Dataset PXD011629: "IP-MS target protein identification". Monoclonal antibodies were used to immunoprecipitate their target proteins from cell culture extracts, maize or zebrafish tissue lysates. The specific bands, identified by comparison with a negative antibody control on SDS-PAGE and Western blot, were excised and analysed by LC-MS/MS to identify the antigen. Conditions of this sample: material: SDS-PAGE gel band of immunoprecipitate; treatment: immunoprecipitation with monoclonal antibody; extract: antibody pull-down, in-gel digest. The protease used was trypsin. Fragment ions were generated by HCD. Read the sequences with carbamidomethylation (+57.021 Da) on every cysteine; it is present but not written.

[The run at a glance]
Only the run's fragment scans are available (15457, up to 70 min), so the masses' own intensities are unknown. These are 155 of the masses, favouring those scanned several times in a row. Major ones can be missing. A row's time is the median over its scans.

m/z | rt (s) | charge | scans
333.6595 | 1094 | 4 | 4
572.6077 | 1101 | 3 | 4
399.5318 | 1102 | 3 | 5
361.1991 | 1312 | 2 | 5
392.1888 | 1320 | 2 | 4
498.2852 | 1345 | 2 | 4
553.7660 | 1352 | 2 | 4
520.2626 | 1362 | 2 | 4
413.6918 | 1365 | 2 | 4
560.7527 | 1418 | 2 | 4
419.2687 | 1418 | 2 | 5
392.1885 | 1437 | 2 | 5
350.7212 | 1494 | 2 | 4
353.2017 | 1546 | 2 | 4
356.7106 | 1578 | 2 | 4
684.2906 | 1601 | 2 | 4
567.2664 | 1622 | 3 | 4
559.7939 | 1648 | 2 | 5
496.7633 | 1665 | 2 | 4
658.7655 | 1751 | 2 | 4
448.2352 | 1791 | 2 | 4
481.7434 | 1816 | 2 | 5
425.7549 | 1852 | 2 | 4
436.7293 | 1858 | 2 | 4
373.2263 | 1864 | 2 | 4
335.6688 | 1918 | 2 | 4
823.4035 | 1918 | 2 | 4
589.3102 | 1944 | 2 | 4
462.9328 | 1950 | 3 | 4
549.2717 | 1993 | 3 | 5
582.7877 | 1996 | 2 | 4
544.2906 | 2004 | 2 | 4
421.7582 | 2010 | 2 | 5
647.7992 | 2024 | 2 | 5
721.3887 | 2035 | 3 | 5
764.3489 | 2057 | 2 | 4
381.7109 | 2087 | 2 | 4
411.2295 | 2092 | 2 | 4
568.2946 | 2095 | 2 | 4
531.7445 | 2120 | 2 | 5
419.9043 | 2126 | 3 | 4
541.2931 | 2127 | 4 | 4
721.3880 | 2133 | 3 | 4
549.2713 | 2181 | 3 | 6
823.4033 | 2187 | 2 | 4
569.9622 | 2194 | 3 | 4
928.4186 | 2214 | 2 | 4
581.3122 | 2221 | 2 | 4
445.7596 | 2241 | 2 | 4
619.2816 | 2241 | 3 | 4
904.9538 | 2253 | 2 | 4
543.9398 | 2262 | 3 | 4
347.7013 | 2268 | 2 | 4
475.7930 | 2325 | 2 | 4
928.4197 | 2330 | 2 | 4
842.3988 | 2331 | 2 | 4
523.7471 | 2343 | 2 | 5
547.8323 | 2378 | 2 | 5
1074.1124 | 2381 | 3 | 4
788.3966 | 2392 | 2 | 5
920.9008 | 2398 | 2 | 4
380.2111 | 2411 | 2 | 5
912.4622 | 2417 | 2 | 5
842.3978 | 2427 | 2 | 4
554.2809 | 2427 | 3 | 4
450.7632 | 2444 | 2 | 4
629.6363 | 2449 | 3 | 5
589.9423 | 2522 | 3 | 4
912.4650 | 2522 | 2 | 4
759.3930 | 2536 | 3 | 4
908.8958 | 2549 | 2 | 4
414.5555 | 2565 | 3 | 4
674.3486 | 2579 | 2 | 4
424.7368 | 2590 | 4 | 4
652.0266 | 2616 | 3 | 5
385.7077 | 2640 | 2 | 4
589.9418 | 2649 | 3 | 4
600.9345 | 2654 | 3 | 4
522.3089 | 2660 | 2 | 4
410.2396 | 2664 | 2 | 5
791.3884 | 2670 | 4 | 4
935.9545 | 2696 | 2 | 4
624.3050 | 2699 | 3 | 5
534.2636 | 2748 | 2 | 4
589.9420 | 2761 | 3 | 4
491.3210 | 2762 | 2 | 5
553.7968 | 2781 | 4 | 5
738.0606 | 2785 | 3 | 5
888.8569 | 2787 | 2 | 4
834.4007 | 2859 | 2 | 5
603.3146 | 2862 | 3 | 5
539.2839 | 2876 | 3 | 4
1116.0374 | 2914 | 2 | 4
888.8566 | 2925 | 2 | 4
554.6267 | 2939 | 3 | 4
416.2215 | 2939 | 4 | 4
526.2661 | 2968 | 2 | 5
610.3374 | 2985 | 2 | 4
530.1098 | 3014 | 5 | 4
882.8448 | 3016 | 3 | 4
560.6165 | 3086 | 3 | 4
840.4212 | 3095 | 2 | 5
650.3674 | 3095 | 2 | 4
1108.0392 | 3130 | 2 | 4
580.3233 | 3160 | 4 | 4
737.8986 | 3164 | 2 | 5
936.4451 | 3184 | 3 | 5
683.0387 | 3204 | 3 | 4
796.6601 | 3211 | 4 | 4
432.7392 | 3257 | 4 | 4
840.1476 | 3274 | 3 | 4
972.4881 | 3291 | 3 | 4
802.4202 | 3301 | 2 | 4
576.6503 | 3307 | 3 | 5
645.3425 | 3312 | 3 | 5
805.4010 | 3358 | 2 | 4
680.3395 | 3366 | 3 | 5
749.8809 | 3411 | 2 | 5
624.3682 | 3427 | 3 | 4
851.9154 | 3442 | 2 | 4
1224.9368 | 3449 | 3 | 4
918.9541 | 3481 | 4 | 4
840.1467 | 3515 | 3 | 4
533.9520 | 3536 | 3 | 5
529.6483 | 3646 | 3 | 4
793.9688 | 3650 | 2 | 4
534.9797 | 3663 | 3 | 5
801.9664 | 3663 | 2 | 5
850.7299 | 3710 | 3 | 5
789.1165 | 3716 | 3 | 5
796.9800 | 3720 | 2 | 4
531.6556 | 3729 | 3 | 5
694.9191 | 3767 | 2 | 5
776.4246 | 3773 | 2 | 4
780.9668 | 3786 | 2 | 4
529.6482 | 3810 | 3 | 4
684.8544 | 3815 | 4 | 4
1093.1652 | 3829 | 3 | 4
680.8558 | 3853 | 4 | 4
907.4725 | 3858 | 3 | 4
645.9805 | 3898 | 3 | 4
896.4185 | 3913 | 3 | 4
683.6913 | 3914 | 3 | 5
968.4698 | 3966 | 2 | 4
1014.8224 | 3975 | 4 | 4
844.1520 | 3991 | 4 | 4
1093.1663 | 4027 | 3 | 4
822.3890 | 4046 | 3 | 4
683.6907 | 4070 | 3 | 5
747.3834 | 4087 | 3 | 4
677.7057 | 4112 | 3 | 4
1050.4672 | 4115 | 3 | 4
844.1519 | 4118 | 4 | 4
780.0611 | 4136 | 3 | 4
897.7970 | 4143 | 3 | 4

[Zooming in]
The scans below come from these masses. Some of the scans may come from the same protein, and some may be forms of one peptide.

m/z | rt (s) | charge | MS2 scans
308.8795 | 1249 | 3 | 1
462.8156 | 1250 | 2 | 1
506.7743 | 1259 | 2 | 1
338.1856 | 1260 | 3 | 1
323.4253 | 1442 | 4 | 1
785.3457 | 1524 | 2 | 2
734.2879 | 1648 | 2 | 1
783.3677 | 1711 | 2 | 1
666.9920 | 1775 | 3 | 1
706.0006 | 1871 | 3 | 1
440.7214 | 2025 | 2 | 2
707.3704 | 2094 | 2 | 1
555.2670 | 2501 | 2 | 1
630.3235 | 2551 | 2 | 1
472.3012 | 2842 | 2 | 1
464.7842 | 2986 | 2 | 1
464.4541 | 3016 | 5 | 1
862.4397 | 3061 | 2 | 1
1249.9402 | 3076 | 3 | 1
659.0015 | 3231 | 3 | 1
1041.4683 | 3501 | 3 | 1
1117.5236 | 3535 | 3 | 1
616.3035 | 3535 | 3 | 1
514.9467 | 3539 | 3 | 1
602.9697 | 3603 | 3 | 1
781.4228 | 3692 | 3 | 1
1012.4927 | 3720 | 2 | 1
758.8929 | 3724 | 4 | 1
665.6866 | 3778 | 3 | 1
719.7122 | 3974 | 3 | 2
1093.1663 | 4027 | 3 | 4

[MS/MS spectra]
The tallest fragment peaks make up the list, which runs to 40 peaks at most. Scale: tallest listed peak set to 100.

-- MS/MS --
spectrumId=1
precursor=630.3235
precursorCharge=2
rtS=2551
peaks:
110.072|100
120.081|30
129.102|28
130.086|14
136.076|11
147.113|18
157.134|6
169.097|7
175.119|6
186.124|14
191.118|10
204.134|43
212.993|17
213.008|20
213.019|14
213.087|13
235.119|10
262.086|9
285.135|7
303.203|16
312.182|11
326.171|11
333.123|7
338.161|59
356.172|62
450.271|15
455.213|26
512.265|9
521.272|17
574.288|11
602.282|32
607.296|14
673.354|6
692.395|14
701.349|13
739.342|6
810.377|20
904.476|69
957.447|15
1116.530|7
Plausible peptides: {"AFHPDLEFVGK": "very high"}
Source protein: Acyl-CoA 6-desaturase (FADS2, O95864, Homo sapiens)
Explained peaks: immonium H (110.072), y_8 (904.476), b_3 (356.172), b_3-H2O (338.161), y_2 (204.134), int. PDLEF (602.282), immonium F (120.081), y_1-H2O (129.102), int. PDLE (455.213), b_7 (810.377), y_1 (147.113), y_9++ (521.272), y_3 (303.203), y_4 (450.271), b_8 (957.447), y_2-H2O (186.124), y_1-NH3 (130.086), y_6 (692.395), int. PD (213.087), int. PDLEFV (701.349), int. PDL (326.171), int. HP (235.119), a_2 (191.118), y_9-H2O++ (512.265), int. FH (285.135)

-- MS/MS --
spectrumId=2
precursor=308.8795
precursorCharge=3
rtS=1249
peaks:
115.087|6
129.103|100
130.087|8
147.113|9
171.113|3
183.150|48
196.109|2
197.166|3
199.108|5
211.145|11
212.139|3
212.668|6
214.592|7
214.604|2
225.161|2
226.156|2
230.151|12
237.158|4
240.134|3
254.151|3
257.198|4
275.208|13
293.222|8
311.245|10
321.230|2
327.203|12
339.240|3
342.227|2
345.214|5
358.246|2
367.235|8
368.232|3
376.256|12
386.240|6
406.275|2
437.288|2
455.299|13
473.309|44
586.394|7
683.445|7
Plausible peptides: {"IKPLPTKK": "very high"}
Source protein: Lysine-specific histone demethylase 1A (KDM1A, O60341, Homo sapiens)
Explained peaks: y_1-H2O (129.103), y_4 (473.309), y_4-H2O (455.299), y_2 (275.208), y_3 (376.256), int. PTK (327.203), a_3 (311.245), y_1 (147.113), y_1-NH3 (130.087), y_5 (586.394), y_6 (683.445), y_4++ (237.158), y_2-H2O (257.198), b_3 (339.240), y_7++ (406.275), y_3-H2O (358.246), y_6++ (342.227), b_2-NH3 (225.161), b_3-H2O (321.230)

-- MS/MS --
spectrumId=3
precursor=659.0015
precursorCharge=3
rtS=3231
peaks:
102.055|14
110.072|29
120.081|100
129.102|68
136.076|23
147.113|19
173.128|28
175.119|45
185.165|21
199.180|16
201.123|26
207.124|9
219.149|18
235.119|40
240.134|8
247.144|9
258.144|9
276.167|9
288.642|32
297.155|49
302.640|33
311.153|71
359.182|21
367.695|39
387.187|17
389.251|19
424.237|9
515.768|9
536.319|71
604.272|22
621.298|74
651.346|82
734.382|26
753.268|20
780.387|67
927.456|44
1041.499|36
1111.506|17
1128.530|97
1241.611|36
Plausible peptides: {"KEEPHLLSNFEDFLTR": "very high"}
Source protein: EF-hand calcium-binding domain-containing protein 4B (CRACR2A, Q9BSW2, Homo sapiens)
Explained peaks: immonium F (120.081), y_9 (1128.530), y_5 (651.346), b_5 (621.298), y_4 (536.319), b_5++ (311.153), y_6 (780.387), y_1 (175.119), y_7 (927.456), int. PH (235.119), b_6++ (367.695), y_8 (1041.499), y_10 (1241.611), b_5-NH3++ (302.640), immonium H (110.072), int. LS-CO (173.128), b_6 (734.382), int. LS (201.123), b_5-NH3 (604.272), b_6-NH3++ (359.182), y_3 (389.251), y_9-NH3 (1111.506), b_3 (387.187), immonium E (102.055), int. PH-CO (207.124), y_2 (276.167), b_2 (258.144), b_9-H2O++ (515.768), b_7++ (424.237), b_2-H2O (240.134)

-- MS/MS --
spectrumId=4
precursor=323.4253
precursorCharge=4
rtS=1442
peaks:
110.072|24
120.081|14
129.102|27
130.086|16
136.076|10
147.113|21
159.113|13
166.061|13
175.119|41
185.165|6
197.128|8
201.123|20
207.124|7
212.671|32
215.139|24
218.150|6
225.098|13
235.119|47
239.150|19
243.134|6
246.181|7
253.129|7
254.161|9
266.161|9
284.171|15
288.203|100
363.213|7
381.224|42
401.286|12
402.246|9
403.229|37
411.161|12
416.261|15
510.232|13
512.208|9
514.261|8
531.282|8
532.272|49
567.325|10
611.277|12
Plausible peptides: {"TSHGEVISVPHK": "very high"}
Source protein: Metaxin-1 (MTX1, Q13505, Homo sapiens)
Explained peaks: y_3 (381.224), y_1-H2O (129.102), immonium H (110.072), y_1 (147.113), y_1-NH3 (130.086), y_2 (284.171), b_6 (611.277), y_5 (567.325), y_2-H2O (266.161), b_5 (512.208), y_3-H2O (363.213)

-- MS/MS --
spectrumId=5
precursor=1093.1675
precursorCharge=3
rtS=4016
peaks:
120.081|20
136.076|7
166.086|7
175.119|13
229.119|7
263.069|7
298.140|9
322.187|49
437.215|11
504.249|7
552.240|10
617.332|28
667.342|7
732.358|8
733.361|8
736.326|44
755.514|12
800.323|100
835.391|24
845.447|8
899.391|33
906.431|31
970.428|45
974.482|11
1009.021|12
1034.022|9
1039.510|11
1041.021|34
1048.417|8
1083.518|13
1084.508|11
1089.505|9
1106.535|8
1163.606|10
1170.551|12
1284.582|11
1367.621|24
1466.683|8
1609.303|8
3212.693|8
Plausible peptides: none found

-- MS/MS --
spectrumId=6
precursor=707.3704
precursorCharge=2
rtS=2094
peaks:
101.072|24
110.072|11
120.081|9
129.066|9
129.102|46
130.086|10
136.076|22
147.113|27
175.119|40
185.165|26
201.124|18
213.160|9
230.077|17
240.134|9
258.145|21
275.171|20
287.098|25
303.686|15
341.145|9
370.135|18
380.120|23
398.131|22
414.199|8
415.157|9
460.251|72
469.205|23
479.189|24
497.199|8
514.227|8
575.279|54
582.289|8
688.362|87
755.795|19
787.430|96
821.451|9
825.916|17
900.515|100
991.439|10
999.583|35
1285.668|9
Plausible peptides: {"GAGN[Deamidated]NVLVIDGQQK": "moderate", "GAGNN[Deamidated]VLVIDGQQK": "very low"}
These differ only in where the modification sits.
Source protein: Zinc finger MYM-type protein 2 (ZMYM2, Q9UBW7, Homo sapiens)
Explained peaks, assuming the first: y_8 (900.515), y_7 (787.430), y_6 (688.362), y_4 (460.251), y_5 (575.279), y_1-H2O (129.102), y_9 (999.583), y_1 (147.113), int. VL-CO (185.165), int. GN[Deamidated]N (287.098), a_2 (101.072), b_5-NH3 (398.131), y_2-NH3 (258.145), y_2 (275.171), int. N[Deamidated]N (230.077), y_1-NH3 (130.086), y_12 (1285.668), b_9-H2O (821.451), int. VL (213.160), b_5 (415.157), b_2 (129.066), b_6 (514.227), int. IDGQ (414.199), b_6-NH3 (497.199)

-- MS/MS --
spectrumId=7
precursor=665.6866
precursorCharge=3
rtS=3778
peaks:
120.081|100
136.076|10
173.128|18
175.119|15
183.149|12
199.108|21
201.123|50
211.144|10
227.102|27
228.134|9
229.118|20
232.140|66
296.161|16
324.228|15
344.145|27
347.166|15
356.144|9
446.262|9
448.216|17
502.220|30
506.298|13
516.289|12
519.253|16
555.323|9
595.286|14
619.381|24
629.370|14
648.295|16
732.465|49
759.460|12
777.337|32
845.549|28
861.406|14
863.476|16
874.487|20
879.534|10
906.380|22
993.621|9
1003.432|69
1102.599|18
Plausible peptides: none found

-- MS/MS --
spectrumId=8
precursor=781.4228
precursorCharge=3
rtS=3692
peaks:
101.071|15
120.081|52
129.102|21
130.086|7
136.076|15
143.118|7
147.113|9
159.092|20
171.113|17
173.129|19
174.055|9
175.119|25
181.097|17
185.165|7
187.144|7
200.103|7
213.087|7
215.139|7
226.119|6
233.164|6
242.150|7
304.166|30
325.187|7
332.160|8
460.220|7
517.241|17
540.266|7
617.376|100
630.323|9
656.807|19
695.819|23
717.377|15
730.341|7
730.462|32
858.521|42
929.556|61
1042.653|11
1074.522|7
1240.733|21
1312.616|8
Plausible peptides: {"W[Dioxidation]IQGLQETNPTLAQIPVVFR": "high"}
Source protein: Evolutionarily conserved signaling intermediate in Toll pathway, mitochondrial (ECSIT, Q9BQ95, Homo sapiens)
Explained peaks: y_5 (617.376), y_8 (929.556), immonium F (120.081), y_7 (858.521), y_6 (730.462), a_2 (304.166), y_1 (175.119), y_11 (1240.733), immonium W (159.092), b_4 (517.241), int. GL (171.113), immonium Q (101.071), y_9 (1042.653), b_5 (630.323), b_2 (332.160), b_3 (460.220), int. TL (215.139), int. IQ (242.150), int. TL-CO (187.144), int. AQ (200.103), int. GL-CO (143.118)

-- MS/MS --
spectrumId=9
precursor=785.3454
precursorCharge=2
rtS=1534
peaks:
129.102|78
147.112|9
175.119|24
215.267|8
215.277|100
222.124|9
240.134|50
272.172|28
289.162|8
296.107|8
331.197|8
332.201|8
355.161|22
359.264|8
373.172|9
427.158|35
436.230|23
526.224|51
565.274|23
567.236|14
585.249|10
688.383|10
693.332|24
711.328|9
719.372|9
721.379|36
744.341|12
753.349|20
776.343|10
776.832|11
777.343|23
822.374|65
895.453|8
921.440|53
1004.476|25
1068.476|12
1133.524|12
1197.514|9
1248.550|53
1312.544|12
Plausible peptides: {"EKDEM[Oxidation]VEQEFNR": "very high"}
Source protein: Lysine-specific histone demethylase 1A (KDM1A, O60341, Homo sapiens)
Explained peaks: y_6 (822.374), y_10-CH4SO (1248.550), y_7 (921.440), y_8-NH3++ (526.224), b_2-H2O (240.134), y_8-CH4SO (1004.476), y_5 (693.332), y_1 (175.119), y_3 (436.230), y_4 (565.274), b_3-H2O (355.161), p-CH4SO++ (753.349), y_10 (1312.544), y_9-CH4SO (1133.524), y_8 (1068.476), p-NH3++ (776.832), p-H2O++ (776.343), b_5-CH4SO (585.249), b_3 (373.172), y_9 (1197.514), y_2 (289.162)

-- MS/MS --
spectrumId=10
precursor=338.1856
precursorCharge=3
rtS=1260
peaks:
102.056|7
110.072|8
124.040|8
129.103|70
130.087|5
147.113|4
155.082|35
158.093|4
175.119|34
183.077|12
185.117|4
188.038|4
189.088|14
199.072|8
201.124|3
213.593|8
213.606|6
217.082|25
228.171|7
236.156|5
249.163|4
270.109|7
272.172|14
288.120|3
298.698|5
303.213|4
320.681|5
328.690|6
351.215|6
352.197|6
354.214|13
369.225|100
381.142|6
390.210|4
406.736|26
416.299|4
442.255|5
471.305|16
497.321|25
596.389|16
Plausible peptides: {"EASEVKPPR": "very high"}
Source protein: Lysine-specific histone demethylase 1A (KDM1A, O60341, Homo sapiens)
Explained peaks: y_3 (369.225), y_1 (175.119), y_7++ (406.736), int. SE (217.082), y_4 (497.321), y_5 (596.389), y_2 (272.172), int. SE-CO (189.088), y_6-H2O++ (354.214), b_2-H2O (183.077), int. SE-H2O (199.072), a_1 (102.056), b_3-H2O (270.109), int. VK (228.171), y_3-H2O (351.215), y_3-NH3 (352.197), y_5++ (298.698), y_8++ (442.255), y_4++ (249.163), y_1-NH3 (158.093), y_3++ (185.117), b_3 (288.120)

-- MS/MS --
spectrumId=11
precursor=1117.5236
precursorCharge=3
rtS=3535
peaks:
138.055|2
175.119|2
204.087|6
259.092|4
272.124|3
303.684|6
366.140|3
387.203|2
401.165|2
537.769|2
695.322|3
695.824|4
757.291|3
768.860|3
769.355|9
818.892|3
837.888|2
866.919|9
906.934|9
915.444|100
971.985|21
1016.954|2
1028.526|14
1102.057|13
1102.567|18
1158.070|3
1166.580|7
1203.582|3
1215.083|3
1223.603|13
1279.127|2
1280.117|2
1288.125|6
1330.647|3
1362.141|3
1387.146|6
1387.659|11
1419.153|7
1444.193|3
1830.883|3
Plausible peptides: {"AAEELDM[Oxidation]ENEFLLPPVFGEEYEEQPRPR": "very high"}
Source protein: Zinc finger MYM-type protein 2 (ZMYM2, Q9UBW7, Homo sapiens)
Explained peaks: y_15++ (915.444), y_16++ (971.985), y_18++ isotope (1102.567), y_17++ (1028.526), y_20++ (1223.603), y_18++ (1102.057), y_14++ (866.919), y_15-NH3++ (906.934), y_19++ (1166.580), y_23++ (1419.153), y_21++ (1288.125), y_11++ isotope (695.824), int. EE (259.092), y_12++ (768.860), y_20-NH3++ (1215.083), y_11++ (695.322), y_19-NH3++ (1158.070), b_3 (272.124), y_9 (1203.582), b_4 (401.165), y_21-H2O++ (1279.127), y_1 (175.119), y_8++ (537.769)

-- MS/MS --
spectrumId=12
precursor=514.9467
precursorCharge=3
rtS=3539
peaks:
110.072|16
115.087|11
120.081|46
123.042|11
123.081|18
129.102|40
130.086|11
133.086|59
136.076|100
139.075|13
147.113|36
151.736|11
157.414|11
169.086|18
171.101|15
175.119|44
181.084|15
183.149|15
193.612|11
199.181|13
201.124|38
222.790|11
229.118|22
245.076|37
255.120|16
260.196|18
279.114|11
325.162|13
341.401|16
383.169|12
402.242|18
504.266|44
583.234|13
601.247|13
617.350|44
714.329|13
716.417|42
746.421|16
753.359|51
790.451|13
Plausible peptides: {"QLDEDLLVLDELK": "very high"}
Source protein: Zinc finger MYM-type protein 2 (ZMYM2, Q9UBW7, Homo sapiens)
Explained peaks: y_4 (504.266), y_5 (617.350), y_6 (716.417), y_1-H2O (129.102), y_1 (147.113), y_2 (260.196), b_6 (714.329), b_5-H2O (583.234), b_5 (601.247), y_1-NH3 (130.086)

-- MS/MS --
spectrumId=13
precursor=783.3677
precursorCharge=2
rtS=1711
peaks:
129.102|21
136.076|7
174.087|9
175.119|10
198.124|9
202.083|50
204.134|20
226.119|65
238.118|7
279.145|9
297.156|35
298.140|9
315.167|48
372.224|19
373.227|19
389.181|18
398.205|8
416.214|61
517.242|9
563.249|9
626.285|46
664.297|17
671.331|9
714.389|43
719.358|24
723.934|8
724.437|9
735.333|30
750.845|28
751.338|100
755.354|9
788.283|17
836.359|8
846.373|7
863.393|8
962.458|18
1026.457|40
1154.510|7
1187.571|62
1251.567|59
Plausible peptides: {"NSLPQYQATM[Oxidation]PDGK": "very high"}
Source protein: Zinc finger MYM-type protein 2 (ZMYM2, Q9UBW7, Homo sapiens)
Explained peaks: int. PQ (226.119), y_11-CH4SO (1187.571), y_4 (416.214), y_11 (1251.567), b_2 (202.083), b_3 (315.167), y_11++ (626.285), y_9 (1026.457), b_3-H2O (297.156), y_7 (735.333), y_1-H2O (129.102), y_2 (204.134), y_9-CH4SO (962.458), int. PQY (389.181), y_6 (664.297), y_5 (563.249), a_2 (174.087), y_7-CH4SO (671.331), b_3-NH3 (298.140), int. PQ-CO (198.124), int. PQYQ (517.242), y_4-H2O (398.205), y_8 (863.393), y_8-NH3 (846.373), immonium Y (136.076), y_10 (1154.510)

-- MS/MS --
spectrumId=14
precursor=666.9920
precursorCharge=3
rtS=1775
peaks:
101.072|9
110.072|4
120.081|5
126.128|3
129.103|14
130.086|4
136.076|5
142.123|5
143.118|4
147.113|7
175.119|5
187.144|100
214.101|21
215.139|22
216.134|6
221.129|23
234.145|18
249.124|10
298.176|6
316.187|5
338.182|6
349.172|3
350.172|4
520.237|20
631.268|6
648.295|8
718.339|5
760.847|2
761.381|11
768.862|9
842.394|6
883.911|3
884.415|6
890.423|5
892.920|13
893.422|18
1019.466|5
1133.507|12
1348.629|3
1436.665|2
Plausible peptides: {"TITFTSSKNEELQGNDSK": "very high"}
Source protein: Zinc finger MYM-type protein 2 (ZMYM2, Q9UBW7, Homo sapiens)
Explained peaks: a_2 (187.144), int. TF-CO (221.129), b_2 (215.139), y_5 (520.237), y_2 (234.145), y_16++ isotope (893.422), y_1-H2O (129.103), y_16++ (892.920), y_10 (1133.507), y_7 (761.381), int. TF (249.124), y_14++ (768.862), immonium Q (101.072), y_6 (648.295), y_1 (147.113), b_3-H2O (298.176), y_16-H2O++ isotope (884.415), y_6-NH3 (631.268), y_15++ (842.394), y_2-H2O (216.134), y_13++ (718.339), immonium F (120.081), y_8 (890.423), b_3 (316.187), y_9 (1019.466), y_1-NH3 (130.086), int. TFT (350.172), y_12 (1348.629), y_16-H2O++ (883.911), y_3 (349.172)

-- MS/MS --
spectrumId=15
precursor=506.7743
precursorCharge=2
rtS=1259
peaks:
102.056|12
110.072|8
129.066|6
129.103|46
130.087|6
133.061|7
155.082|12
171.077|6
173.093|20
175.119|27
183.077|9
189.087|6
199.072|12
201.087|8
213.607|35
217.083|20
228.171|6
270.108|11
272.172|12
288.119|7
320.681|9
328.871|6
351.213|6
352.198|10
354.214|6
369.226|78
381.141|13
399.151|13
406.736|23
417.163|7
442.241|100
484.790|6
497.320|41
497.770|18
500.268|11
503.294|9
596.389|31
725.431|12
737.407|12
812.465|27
The same neutral mass as scan 10, at another charge and at about the same time. Recurring here: scan 10's b_3, y_1, y_2, y_3, y_4, y_5 and y_7++.
Plausible peptides: {"EASEVKPPR": "very high"}
Source protein: Lysine-specific histone demethylase 1A (KDM1A, O60341, Homo sapiens)
Explained peaks: y_3 (369.226), y_4 (497.320), y_5 (596.389), y_1 (175.119), y_7 (812.465), y_7++ (406.736), a_2 (173.093), int. SE (217.083), p-H2O++ (497.770), b_4-H2O (399.151), y_2 (272.172), y_6 (725.431), a_1 (102.056), int. SE-H2O (199.072), b_3-H2O (270.108), y_3-NH3 (352.198), b_2-H2O (183.077), b_2 (201.087), b_4 (417.163), b_3 (288.119), int. SE-CO (189.087), y_3-H2O (351.213), y_6-H2O++ (354.214), int. VK (228.171)

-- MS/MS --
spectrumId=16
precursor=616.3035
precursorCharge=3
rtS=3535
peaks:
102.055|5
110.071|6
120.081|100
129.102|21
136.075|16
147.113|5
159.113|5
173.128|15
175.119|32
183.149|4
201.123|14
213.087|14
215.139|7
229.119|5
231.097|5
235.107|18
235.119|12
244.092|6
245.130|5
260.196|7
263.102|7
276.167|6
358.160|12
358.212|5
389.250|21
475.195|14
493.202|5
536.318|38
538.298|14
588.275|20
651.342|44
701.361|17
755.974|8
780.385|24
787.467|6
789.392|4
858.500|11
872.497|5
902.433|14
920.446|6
Relative to scan 3, this peptide measures about 128.09 Da lighter. Recurring here: scan 3's y_1, y_2, y_3, y_4, y_5 and y_6. Moved by the same mass: that scan's b_5 to 493.202 (b_4 here).
Plausible peptides: {"EEPHLLSNFEDFLTR": "very high"}
Source protein: EF-hand calcium-binding domain-containing protein 4B (CRACR2A, Q9BSW2, Homo sapiens)
Explained peaks: immonium F (120.081), y_5 (651.342), y_4 (536.318), y_1 (175.119), y_6 (780.385), y_3 (389.250), b_5-H2O (588.275), int. DF-CO (235.107), b_6-H2O (701.361), int. LS-CO (173.128), b_4-H2O (475.195), int. LS (201.123), b_8-H2O (902.433), int. PH (235.119), int. DF (263.102), int. LT (215.139), immonium H (110.071), y_2 (276.167), b_8 (920.446), a_1 (102.055), a_2 (231.097), b_4 (493.202)

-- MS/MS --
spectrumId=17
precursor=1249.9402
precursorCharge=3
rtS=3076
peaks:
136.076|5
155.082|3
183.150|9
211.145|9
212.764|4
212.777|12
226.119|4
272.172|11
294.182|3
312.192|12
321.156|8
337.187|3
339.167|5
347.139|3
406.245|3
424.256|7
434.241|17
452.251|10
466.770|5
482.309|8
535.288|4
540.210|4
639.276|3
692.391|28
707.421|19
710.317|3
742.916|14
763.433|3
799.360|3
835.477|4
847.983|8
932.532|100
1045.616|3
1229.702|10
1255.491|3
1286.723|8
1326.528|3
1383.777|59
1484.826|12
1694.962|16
Plausible peptides: {"GSYSYVAAGSSGNDYDLM[Oxidation]AQPITPGPSIPGAPQPIPR": "high"}
Source protein: Lysine-specific histone demethylase 1A (KDM1A, O60341, Homo sapiens)
Explained peaks: y_9 (932.532), y_14 (1383.777), y_14++ (692.391), y_6 (707.421), y_17 (1694.962), y_15++ (742.916), y_15 (1484.826), int. PIT (312.192), y_2 (272.172), int. PGPSI (452.251), y_12 (1229.702), int. PI (211.145), int. PI-CO (183.150), y_17++ (847.983), y_13 (1286.723), y_4 (482.309), immonium Y (136.076), y_9++ (466.770), int. PGPS (339.167), y_8 (835.477), int. QP (226.119), b_5-H2O (540.210), int. PIT-H2O (294.182), int. M[Oxidation]AQ (347.139), b_6-H2O (639.276), b_8 (799.360), b_7-H2O (710.317), y_10 (1045.616), int. PG (155.082)

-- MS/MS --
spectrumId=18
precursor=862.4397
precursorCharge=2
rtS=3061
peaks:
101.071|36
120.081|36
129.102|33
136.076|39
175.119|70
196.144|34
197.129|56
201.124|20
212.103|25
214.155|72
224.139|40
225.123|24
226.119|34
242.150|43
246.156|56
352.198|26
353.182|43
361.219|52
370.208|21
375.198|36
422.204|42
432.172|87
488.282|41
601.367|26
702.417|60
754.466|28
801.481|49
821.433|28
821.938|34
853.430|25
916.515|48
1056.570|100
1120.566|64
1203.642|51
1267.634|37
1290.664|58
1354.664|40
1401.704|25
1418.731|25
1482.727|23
Plausible peptides: {"QLQSFGM[Oxidation]DVTLLEAR": "very high"}
Source protein: Lysine-specific histone demethylase 1A (KDM1A, O60341, Homo sapiens)
Explained peaks: y_10-CH4SO (1056.570), a_2 (214.155), y_1 (175.119), y_10 (1120.566), y_6 (702.417), y_12-CH4SO (1290.664), y_2 (246.156), y_11-CH4SO (1203.642), y_7 (801.481), y_8 (916.515), b_3-NH3 (353.182), b_2 (242.150), y_4 (488.282), y_12 (1354.664), b_2-H2O (224.139), y_11 (1267.634), immonium F (120.081), y_3 (375.198), a_1 (101.071), y_5 (601.367), b_3-H2O (352.198), p-H2O++ (853.430), y_13-CH4SO (1418.731), b_2-NH3 (225.123), y_13 (1482.727), b_3 (370.208), int. VT (201.124)

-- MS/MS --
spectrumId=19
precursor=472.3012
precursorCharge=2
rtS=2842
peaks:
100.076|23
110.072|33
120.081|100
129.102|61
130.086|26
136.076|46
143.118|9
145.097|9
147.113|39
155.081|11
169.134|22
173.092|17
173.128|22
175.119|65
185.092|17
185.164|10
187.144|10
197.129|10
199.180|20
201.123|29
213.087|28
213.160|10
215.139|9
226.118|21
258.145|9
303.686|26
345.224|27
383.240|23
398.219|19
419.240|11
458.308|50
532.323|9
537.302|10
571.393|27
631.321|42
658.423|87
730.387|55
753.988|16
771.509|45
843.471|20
Plausible peptides: {"ATLSILAVR": "very high"}
Source protein: Mitochondrial inner membrane protease ATP23 homolog (ATP23, Q9Y6H3, Homo sapiens)
Explained peaks: y_6 (658.423), y_1 (175.119), y_4 (458.308), y_7 (771.509), y_3 (345.224), y_5 (571.393), b_2 (173.092), b_2-H2O (155.081), a_2 (145.097)

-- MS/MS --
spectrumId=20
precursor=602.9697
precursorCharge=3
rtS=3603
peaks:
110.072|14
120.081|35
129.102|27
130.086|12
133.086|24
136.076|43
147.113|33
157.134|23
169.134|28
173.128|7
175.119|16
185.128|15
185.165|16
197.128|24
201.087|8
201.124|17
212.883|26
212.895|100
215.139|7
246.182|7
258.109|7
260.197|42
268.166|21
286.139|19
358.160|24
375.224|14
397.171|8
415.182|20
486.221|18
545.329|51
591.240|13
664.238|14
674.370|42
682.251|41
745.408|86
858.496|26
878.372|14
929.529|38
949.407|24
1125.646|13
Plausible peptides: {"N[Deamidated]GYSCVPVALAEGLDIK": "high"}
Source protein: Lysine-specific histone demethylase 1A (KDM1A, O60341, Homo sapiens)
Explained peaks: y_7 (745.408), y_5 (545.329), immonium Y (136.076), y_2 (260.197), y_6 (674.370), b_6 (682.251), y_9 (929.529), y_1 (147.113), int. VP-CO (169.134), y_1-H2O (129.102), y_8 (858.496), int. VP (197.128), b_9 (949.407), int. AL-CO (157.134), int. PVA (268.166), int. EGLD (415.182), int. GLD (286.139), int. AL (185.128), b_6-H2O (664.238), b_8 (878.372), y_3 (375.224), y_11 (1125.646), y_1-NH3 (130.086), int. AE (201.087), int. AEG (258.109)

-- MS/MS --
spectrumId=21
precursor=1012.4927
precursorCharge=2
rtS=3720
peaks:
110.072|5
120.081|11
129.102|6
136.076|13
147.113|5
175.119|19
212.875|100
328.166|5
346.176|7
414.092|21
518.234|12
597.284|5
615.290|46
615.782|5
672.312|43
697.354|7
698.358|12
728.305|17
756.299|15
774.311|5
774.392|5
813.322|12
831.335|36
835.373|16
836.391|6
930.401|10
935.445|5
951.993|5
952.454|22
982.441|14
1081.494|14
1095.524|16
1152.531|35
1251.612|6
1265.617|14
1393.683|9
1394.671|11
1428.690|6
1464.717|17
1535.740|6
Plausible peptides: {"LLDM[Oxidation]AAQIAEGMAFIEER": "high"}
Source protein: Tyrosine-protein kinase Lck (LCK, P06239, Homo sapiens)
Explained peaks: y_10 (1152.531), y_8 (952.454), y_1 (175.119), y_13 (1464.717), y_11 (1265.617), y_9 (1081.494), immonium F (120.081), y_12 (1393.683), y_14 (1535.740)

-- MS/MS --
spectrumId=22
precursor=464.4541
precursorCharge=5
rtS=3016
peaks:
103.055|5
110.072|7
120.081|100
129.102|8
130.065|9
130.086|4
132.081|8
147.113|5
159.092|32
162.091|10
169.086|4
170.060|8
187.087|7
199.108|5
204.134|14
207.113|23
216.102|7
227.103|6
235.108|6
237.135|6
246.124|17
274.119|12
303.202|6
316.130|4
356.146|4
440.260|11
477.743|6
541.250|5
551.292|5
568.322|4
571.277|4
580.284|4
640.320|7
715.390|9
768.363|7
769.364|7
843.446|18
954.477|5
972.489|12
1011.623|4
Plausible peptides: {"FLKPLLIGELAPEEPSQDHGK": "low"}
Source protein: Acyl-CoA 6-desaturase (FADS2, O95864, Homo sapiens), if the peptide is right
Explained peaks: immonium F (120.081), y_2 (204.134), y_1-H2O (129.102), immonium H (110.072), y_7 (768.363), y_1 (147.113), b_9 (1011.623), y_1-NH3 (130.086), int. PEE (356.146)

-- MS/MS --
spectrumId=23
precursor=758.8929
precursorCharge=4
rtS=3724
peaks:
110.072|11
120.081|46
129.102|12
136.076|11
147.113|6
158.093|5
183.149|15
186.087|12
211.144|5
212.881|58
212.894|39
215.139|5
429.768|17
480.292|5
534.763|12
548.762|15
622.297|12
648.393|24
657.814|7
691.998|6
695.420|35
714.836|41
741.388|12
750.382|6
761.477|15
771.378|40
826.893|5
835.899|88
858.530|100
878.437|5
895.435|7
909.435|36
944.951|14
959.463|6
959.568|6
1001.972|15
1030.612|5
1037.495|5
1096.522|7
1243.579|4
Plausible peptides: {"DRQILDW[Dioxidation]HFANLEFANATPLSTLSLK": "high"}
Source protein: Lysine-specific histone demethylase 1A (KDM1A, O60341, Homo sapiens)
Explained peaks: y_8 (858.530), b_13++ (835.899), immonium F (120.081), b_11++ (714.836), b_12++ (771.378), b_14++ (909.435), y_6 (648.393), y_8++ (429.768), b_16++ (1001.972), b_8++ (548.762), y_7 (761.477), int. PL-CO (183.149), b_15++ (944.951), b_6 (741.388), int. AN (186.087), y_1-H2O (129.102), b_9++ (622.297), immonium H (110.072), b_10++ (657.814), b_8 (1096.522), b_7 (959.463), b_17+++ (691.998), y_9 (959.568), y_1 (147.113), int. PL (211.144), int. TL (215.139), b_13-H2O++ (826.893), y_9++ (480.292), y_10 (1030.612), b_17++ (1037.495), int. AN-CO (158.093), b_9 (1243.579)

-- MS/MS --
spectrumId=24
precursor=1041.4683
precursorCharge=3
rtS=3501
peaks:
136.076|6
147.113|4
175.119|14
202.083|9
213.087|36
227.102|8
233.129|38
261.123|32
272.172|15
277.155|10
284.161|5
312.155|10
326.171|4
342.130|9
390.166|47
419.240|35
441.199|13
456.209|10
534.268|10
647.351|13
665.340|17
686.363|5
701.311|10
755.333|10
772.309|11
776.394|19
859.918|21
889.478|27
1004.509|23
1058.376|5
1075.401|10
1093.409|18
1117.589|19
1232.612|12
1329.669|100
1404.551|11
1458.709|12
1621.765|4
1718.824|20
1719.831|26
Plausible peptides: {"NSDPETQSSM[Oxidation]PDVPYEPDLDIEIDFPR": "very high"}
Source protein: Zinc finger MYM-type protein 2 (ZMYM2, Q9UBW7, Homo sapiens)
Explained peaks: y_11 (1329.669), int. PYE (390.166), int. PY-CO (233.129), int. DP (213.087), y_3 (419.240), int. PY (261.123), y_7 (889.478), y_14 isotope (1719.831), y_8 (1004.509), y_14++ (859.918), y_14 (1718.824), y_6 (776.394), y_9 (1117.589), b_10 (1093.409), y_11++ (665.340), y_2 (272.172), y_1 (175.119), y_5 (647.351), int. PDLD (441.199), y_10 (1232.612), y_12 (1458.709), b_7 (772.309), b_13 (1404.551), int. PETQ (456.209), b_10-H2O (1075.401), int. PDV (312.155), y_4 (534.268), int. PDVPYE (701.311), int. DPE (342.130), b_2 (202.083), int. PE (227.102), immonium Y (136.076), y_13 (1621.765), int. PDL (326.171)

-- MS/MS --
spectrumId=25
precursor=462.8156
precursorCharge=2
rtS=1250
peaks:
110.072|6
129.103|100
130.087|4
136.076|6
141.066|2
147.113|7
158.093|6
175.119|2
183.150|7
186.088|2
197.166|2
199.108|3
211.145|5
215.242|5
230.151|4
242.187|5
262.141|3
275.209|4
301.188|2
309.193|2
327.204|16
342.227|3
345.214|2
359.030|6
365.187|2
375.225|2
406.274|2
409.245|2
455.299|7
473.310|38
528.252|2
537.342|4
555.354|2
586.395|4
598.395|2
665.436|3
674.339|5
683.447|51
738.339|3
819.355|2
Same neutral mass as scan 2, at another charge and at about the same time. The peaks in common include scan 2's y_1, y_2, y_4, y_5, y_6, y_6++ and y_7++.
Plausible peptides: {"IKPLPTKK": "very high"}
Source protein: Lysine-specific histone demethylase 1A (KDM1A, O60341, Homo sapiens)
Explained peaks: y_1-H2O (129.103), y_6 (683.447), y_4 (473.310), int. PTK (327.204), y_4-H2O (455.299), y_1 (147.113), b_2 (242.187), y_2 (275.209), y_1-NH3 (130.087), int. PLPTK (537.342), y_5 (586.395), y_6++ (342.227), y_6-H2O (665.436), int. PTK-H2O (309.193), int. PLPT (409.245), y_7++ (406.274)

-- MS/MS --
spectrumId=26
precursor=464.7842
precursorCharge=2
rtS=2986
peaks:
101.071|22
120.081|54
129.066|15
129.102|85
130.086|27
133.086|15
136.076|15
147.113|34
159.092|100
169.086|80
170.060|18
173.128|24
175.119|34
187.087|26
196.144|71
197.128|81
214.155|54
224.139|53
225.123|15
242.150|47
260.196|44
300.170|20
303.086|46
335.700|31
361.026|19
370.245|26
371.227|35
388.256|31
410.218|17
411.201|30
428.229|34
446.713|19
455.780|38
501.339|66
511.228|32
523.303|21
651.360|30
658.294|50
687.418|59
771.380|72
Plausible peptides: {"QLWLQLK": "very high"}
Source protein: EF-hand calcium-binding domain-containing protein 4B (CRACR2A, Q9BSW2, Homo sapiens) (or a close relative)
Explained peaks: immonium W (159.092), y_1-H2O (129.102), y_4 (501.339), y_5 (687.418), a_2 (214.155), b_2-H2O (224.139), b_2 (242.150), y_2 (260.196), p-H2O++ (455.780), y_3-NH3 (371.227), y_1 (147.113), b_3 (428.229), y_3 (388.256), y_5-NH3++ (335.700), b_5-H2O (651.360), b_3-NH3 (411.201), y_1-NH3 (130.086), y_3-H2O (370.245), a_1 (101.071), b_4-H2O (523.303), int. LW (300.170), b_3-H2O (410.218), b_2-NH3 (225.123)

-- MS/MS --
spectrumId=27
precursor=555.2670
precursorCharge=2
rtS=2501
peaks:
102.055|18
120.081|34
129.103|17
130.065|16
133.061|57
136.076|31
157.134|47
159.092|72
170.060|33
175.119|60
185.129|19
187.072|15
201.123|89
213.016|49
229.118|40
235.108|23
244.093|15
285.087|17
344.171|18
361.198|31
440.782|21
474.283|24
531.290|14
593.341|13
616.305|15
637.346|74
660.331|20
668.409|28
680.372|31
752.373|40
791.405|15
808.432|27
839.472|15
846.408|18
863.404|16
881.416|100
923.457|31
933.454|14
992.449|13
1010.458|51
Plausible peptides: {"VEEDYLWR": "very high"}
Source protein: Zinc finger MYM-type protein 2 (ZMYM2, Q9UBW7, Homo sapiens)
Explained peaks: y_6 (881.416), a_2 (201.123), y_4 (637.346), immonium W (159.092), y_1 (175.119), y_7 (1010.458), y_5 (752.373), b_2 (229.118), y_2 (361.198), immonium Y (136.076), y_3 (474.283), y_2-NH3 (344.171), immonium E (102.055), y_6-H2O (863.404), y_7-H2O (992.449)

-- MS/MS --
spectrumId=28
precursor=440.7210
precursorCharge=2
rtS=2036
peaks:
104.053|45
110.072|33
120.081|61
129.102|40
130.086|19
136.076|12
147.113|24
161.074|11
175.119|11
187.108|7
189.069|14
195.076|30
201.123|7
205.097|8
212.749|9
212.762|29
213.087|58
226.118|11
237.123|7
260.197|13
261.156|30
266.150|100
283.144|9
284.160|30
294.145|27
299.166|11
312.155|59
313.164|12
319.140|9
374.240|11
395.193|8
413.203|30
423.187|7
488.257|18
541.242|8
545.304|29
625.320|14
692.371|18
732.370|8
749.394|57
Plausible peptides: {"MGFGNLNK": "very high"}
Source protein: Lysine-specific histone demethylase 1A (KDM1A, O60341, Homo sapiens)
Explained peaks: immonium F (120.081), y_7 (749.394), immonium M (104.053), y_1-H2O (129.102), y_2 (261.156), y_5 (545.304), y_1 (147.113), y_1-NH3 (130.086), y_6 (692.371), b_2 (189.069), y_3 (374.240), a_2 (161.074), int. FGN (319.140), y_7-NH3 (732.370)

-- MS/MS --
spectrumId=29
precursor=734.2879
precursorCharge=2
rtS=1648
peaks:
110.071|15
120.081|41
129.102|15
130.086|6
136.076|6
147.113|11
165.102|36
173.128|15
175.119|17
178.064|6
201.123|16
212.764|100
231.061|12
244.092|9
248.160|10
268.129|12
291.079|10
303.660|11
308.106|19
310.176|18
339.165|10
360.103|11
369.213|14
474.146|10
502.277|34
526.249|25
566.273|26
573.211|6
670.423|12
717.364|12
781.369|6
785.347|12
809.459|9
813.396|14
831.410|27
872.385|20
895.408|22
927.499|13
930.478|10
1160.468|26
Plausible peptides: {"FCCQSCVSEYK": "very high"}
Source protein: Zinc finger MYM-type protein 2 (ZMYM2, Q9UBW7, Homo sapiens)
Explained peaks: immonium F (120.081), y_9 (1160.468), y_4 (526.249), y_7 (872.385), b_2 (308.106), y_2 (310.176), y_1-H2O (129.102), y_6 (785.347), y_1 (147.113), immonium Y (136.076), y_1-NH3 (130.086)
Probably co-isolated: DDENVNSQPFM[Oxidation]R [z=2] - y_1 (175.119), b_2 (231.061), b_3 (360.103), b_4 (474.146), y_4 (566.273), b_5 (573.211), y_6 (781.369), y_7 (895.408)

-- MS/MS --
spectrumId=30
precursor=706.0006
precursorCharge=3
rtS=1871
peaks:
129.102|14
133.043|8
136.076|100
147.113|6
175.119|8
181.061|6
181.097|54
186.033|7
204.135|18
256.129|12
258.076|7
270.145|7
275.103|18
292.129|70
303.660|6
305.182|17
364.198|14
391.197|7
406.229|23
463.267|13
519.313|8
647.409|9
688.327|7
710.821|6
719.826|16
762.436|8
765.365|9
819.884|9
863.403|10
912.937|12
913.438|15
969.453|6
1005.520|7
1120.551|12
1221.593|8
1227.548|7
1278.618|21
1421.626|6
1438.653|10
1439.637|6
Plausible peptides: {"YQVSSLCGTDNEDKITTGK": "very high"}
Source protein: Zinc finger MYM-type protein 2 (ZMYM2, Q9UBW7, Homo sapiens)
Explained peaks: immonium Y (136.076), b_2 (292.129), y_4 (406.229), y_12 (1278.618), b_2-NH3 (275.103), y_2 (204.135), y_3 (305.182), y_13++ (719.826), y_17++ isotope (913.438), y_1-H2O (129.102), y_10 (1120.551), y_17++ (912.937), y_16++ (863.403), y_13 (1438.653), y_15++ (819.884), y_6 (647.409), y_5 (519.313), y_7 (762.436), y_11 (1221.593), immonium C(cam) (133.043), y_9 (1005.520), b_3 (391.197), y_1 (147.113), y_13-H2O++ (710.821), y_13-NH3 (1421.626)

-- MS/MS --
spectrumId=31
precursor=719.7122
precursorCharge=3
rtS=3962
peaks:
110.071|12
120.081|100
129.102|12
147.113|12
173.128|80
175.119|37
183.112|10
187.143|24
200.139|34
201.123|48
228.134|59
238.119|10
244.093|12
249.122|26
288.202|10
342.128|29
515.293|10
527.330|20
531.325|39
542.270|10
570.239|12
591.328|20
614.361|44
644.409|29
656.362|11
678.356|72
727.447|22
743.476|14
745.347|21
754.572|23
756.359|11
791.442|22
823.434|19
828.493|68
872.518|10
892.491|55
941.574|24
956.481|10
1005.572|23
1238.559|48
Plausible peptides: {"NLNPEDIDQLITISGM[Oxidation]VIR": "high"}
Source protein: DNA replication licensing factor MCM4 (MCM4, P33991, Homo sapiens)
Explained peaks: y_6 (678.356), y_8-CH4SO (828.493), b_2 (228.134), y_8 (892.491), y_6-CH4SO (614.361), y_1 (175.119), a_2 (200.139), int. PED (342.128), y_9-CH4SO (941.574), y_9 (1005.572), y_7-CH4SO (727.447), y_7 (791.442), y_5-CH4SO (527.330), y_5 (591.328), int. PEDID (570.239), y_2 (288.202)

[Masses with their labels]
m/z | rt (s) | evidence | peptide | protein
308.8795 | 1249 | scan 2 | IKPLPTKK | KDM1A
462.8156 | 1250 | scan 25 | IKPLPTKK | KDM1A
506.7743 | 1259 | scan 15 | EASEVKPPR | KDM1A
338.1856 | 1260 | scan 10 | EASEVKPPR | KDM1A
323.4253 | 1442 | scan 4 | TSHGEVISVPHK | MTX1
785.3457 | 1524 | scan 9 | EKDEM[Oxidation]VEQEFNR | KDM1A
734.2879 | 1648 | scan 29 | FCCQSCVSEYK | ZMYM2
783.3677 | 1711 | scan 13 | NSLPQYQATM[Oxidation]PDGK | ZMYM2
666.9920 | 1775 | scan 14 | TITFTSSKNEELQGNDSK | ZMYM2
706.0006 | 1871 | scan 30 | YQVSSLCGTDNEDKITTGK | ZMYM2
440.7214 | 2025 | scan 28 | MGFGNLNK | KDM1A
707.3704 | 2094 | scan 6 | GAGN[Deamidated]NVLVIDGQQK (site uncertain) | ZMYM2
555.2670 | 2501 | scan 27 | VEEDYLWR | ZMYM2
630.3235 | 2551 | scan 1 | AFHPDLEFVGK | FADS2
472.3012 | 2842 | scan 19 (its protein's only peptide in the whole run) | ATLSILAVR | ATP23 (rests on one peptide)
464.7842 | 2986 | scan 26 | QLWLQLK | CRACR2A (or a close relative)
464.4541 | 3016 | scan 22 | FLKPLLIGELAPEEPSQDHGK (uncertain) | FADS2, if the peptide is right
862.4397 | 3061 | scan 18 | QLQSFGM[Oxidation]DVTLLEAR | KDM1A
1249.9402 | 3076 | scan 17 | GSYSYVAAGSSGNDYDLM[Oxidation]AQPITPGPSIPGAPQPIPR | KDM1A
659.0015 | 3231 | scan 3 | KEEPHLLSNFEDFLTR | CRACR2A
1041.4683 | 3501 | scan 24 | NSDPETQSSM[Oxidation]PDVPYEPDLDIEIDFPR | ZMYM2
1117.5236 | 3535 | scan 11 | AAEELDM[Oxidation]ENEFLLPPVFGEEYEEQPRPR | ZMYM2
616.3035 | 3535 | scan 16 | EEPHLLSNFEDFLTR | CRACR2A
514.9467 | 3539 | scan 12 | QLDEDLLVLDELK | ZMYM2
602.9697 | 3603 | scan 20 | N[Deamidated]GYSCVPVALAEGLDIK | KDM1A
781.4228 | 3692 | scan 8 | W[Dioxidation]IQGLQETNPTLAQIPVVFR | ECSIT
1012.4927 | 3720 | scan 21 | LLDM[Oxidation]AAQIAEGMAFIEER | LCK
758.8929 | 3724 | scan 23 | DRQILDW[Dioxidation]HFANLEFANATPLSTLSLK | KDM1A
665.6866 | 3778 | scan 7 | unknown | -
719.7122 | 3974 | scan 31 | NLNPEDIDQLITISGM[Oxidation]VIR | MCM4
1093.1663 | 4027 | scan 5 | unknown | -

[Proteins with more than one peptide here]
- Scans 2, 9, 10, 15, 17, 18, 20, 23, 25 and 28: 8 peptides of Lysine-specific histone demethylase 1A (KDM1A, O60341, Homo sapiens). These scans cover residues 270-277, 296-310, 373-384, 464-472, 525-550, 569-585, 654-661 and 759-795 of its 852 residues.
- Scans 3, 16 and 26: 3 peptides of EF-hand calcium-binding domain-containing protein 4B (CRACR2A, Q9BSW2, Homo sapiens). These scans cover residues 181-203 of its 731 residues. 1 of the peptides could also come from a close relative.
- Scans 6, 11, 12, 13, 14, 24, 27, 29 and 30: 9 peptides of Zinc finger MYM-type protein 2 (ZMYM2, Q9UBW7, Homo sapiens). These scans cover residues 81-98, 478-491, 493-503, 590-603, 986-1040, 1087-1099, 1196-1203 and 1262-1280 of its 1377 residues.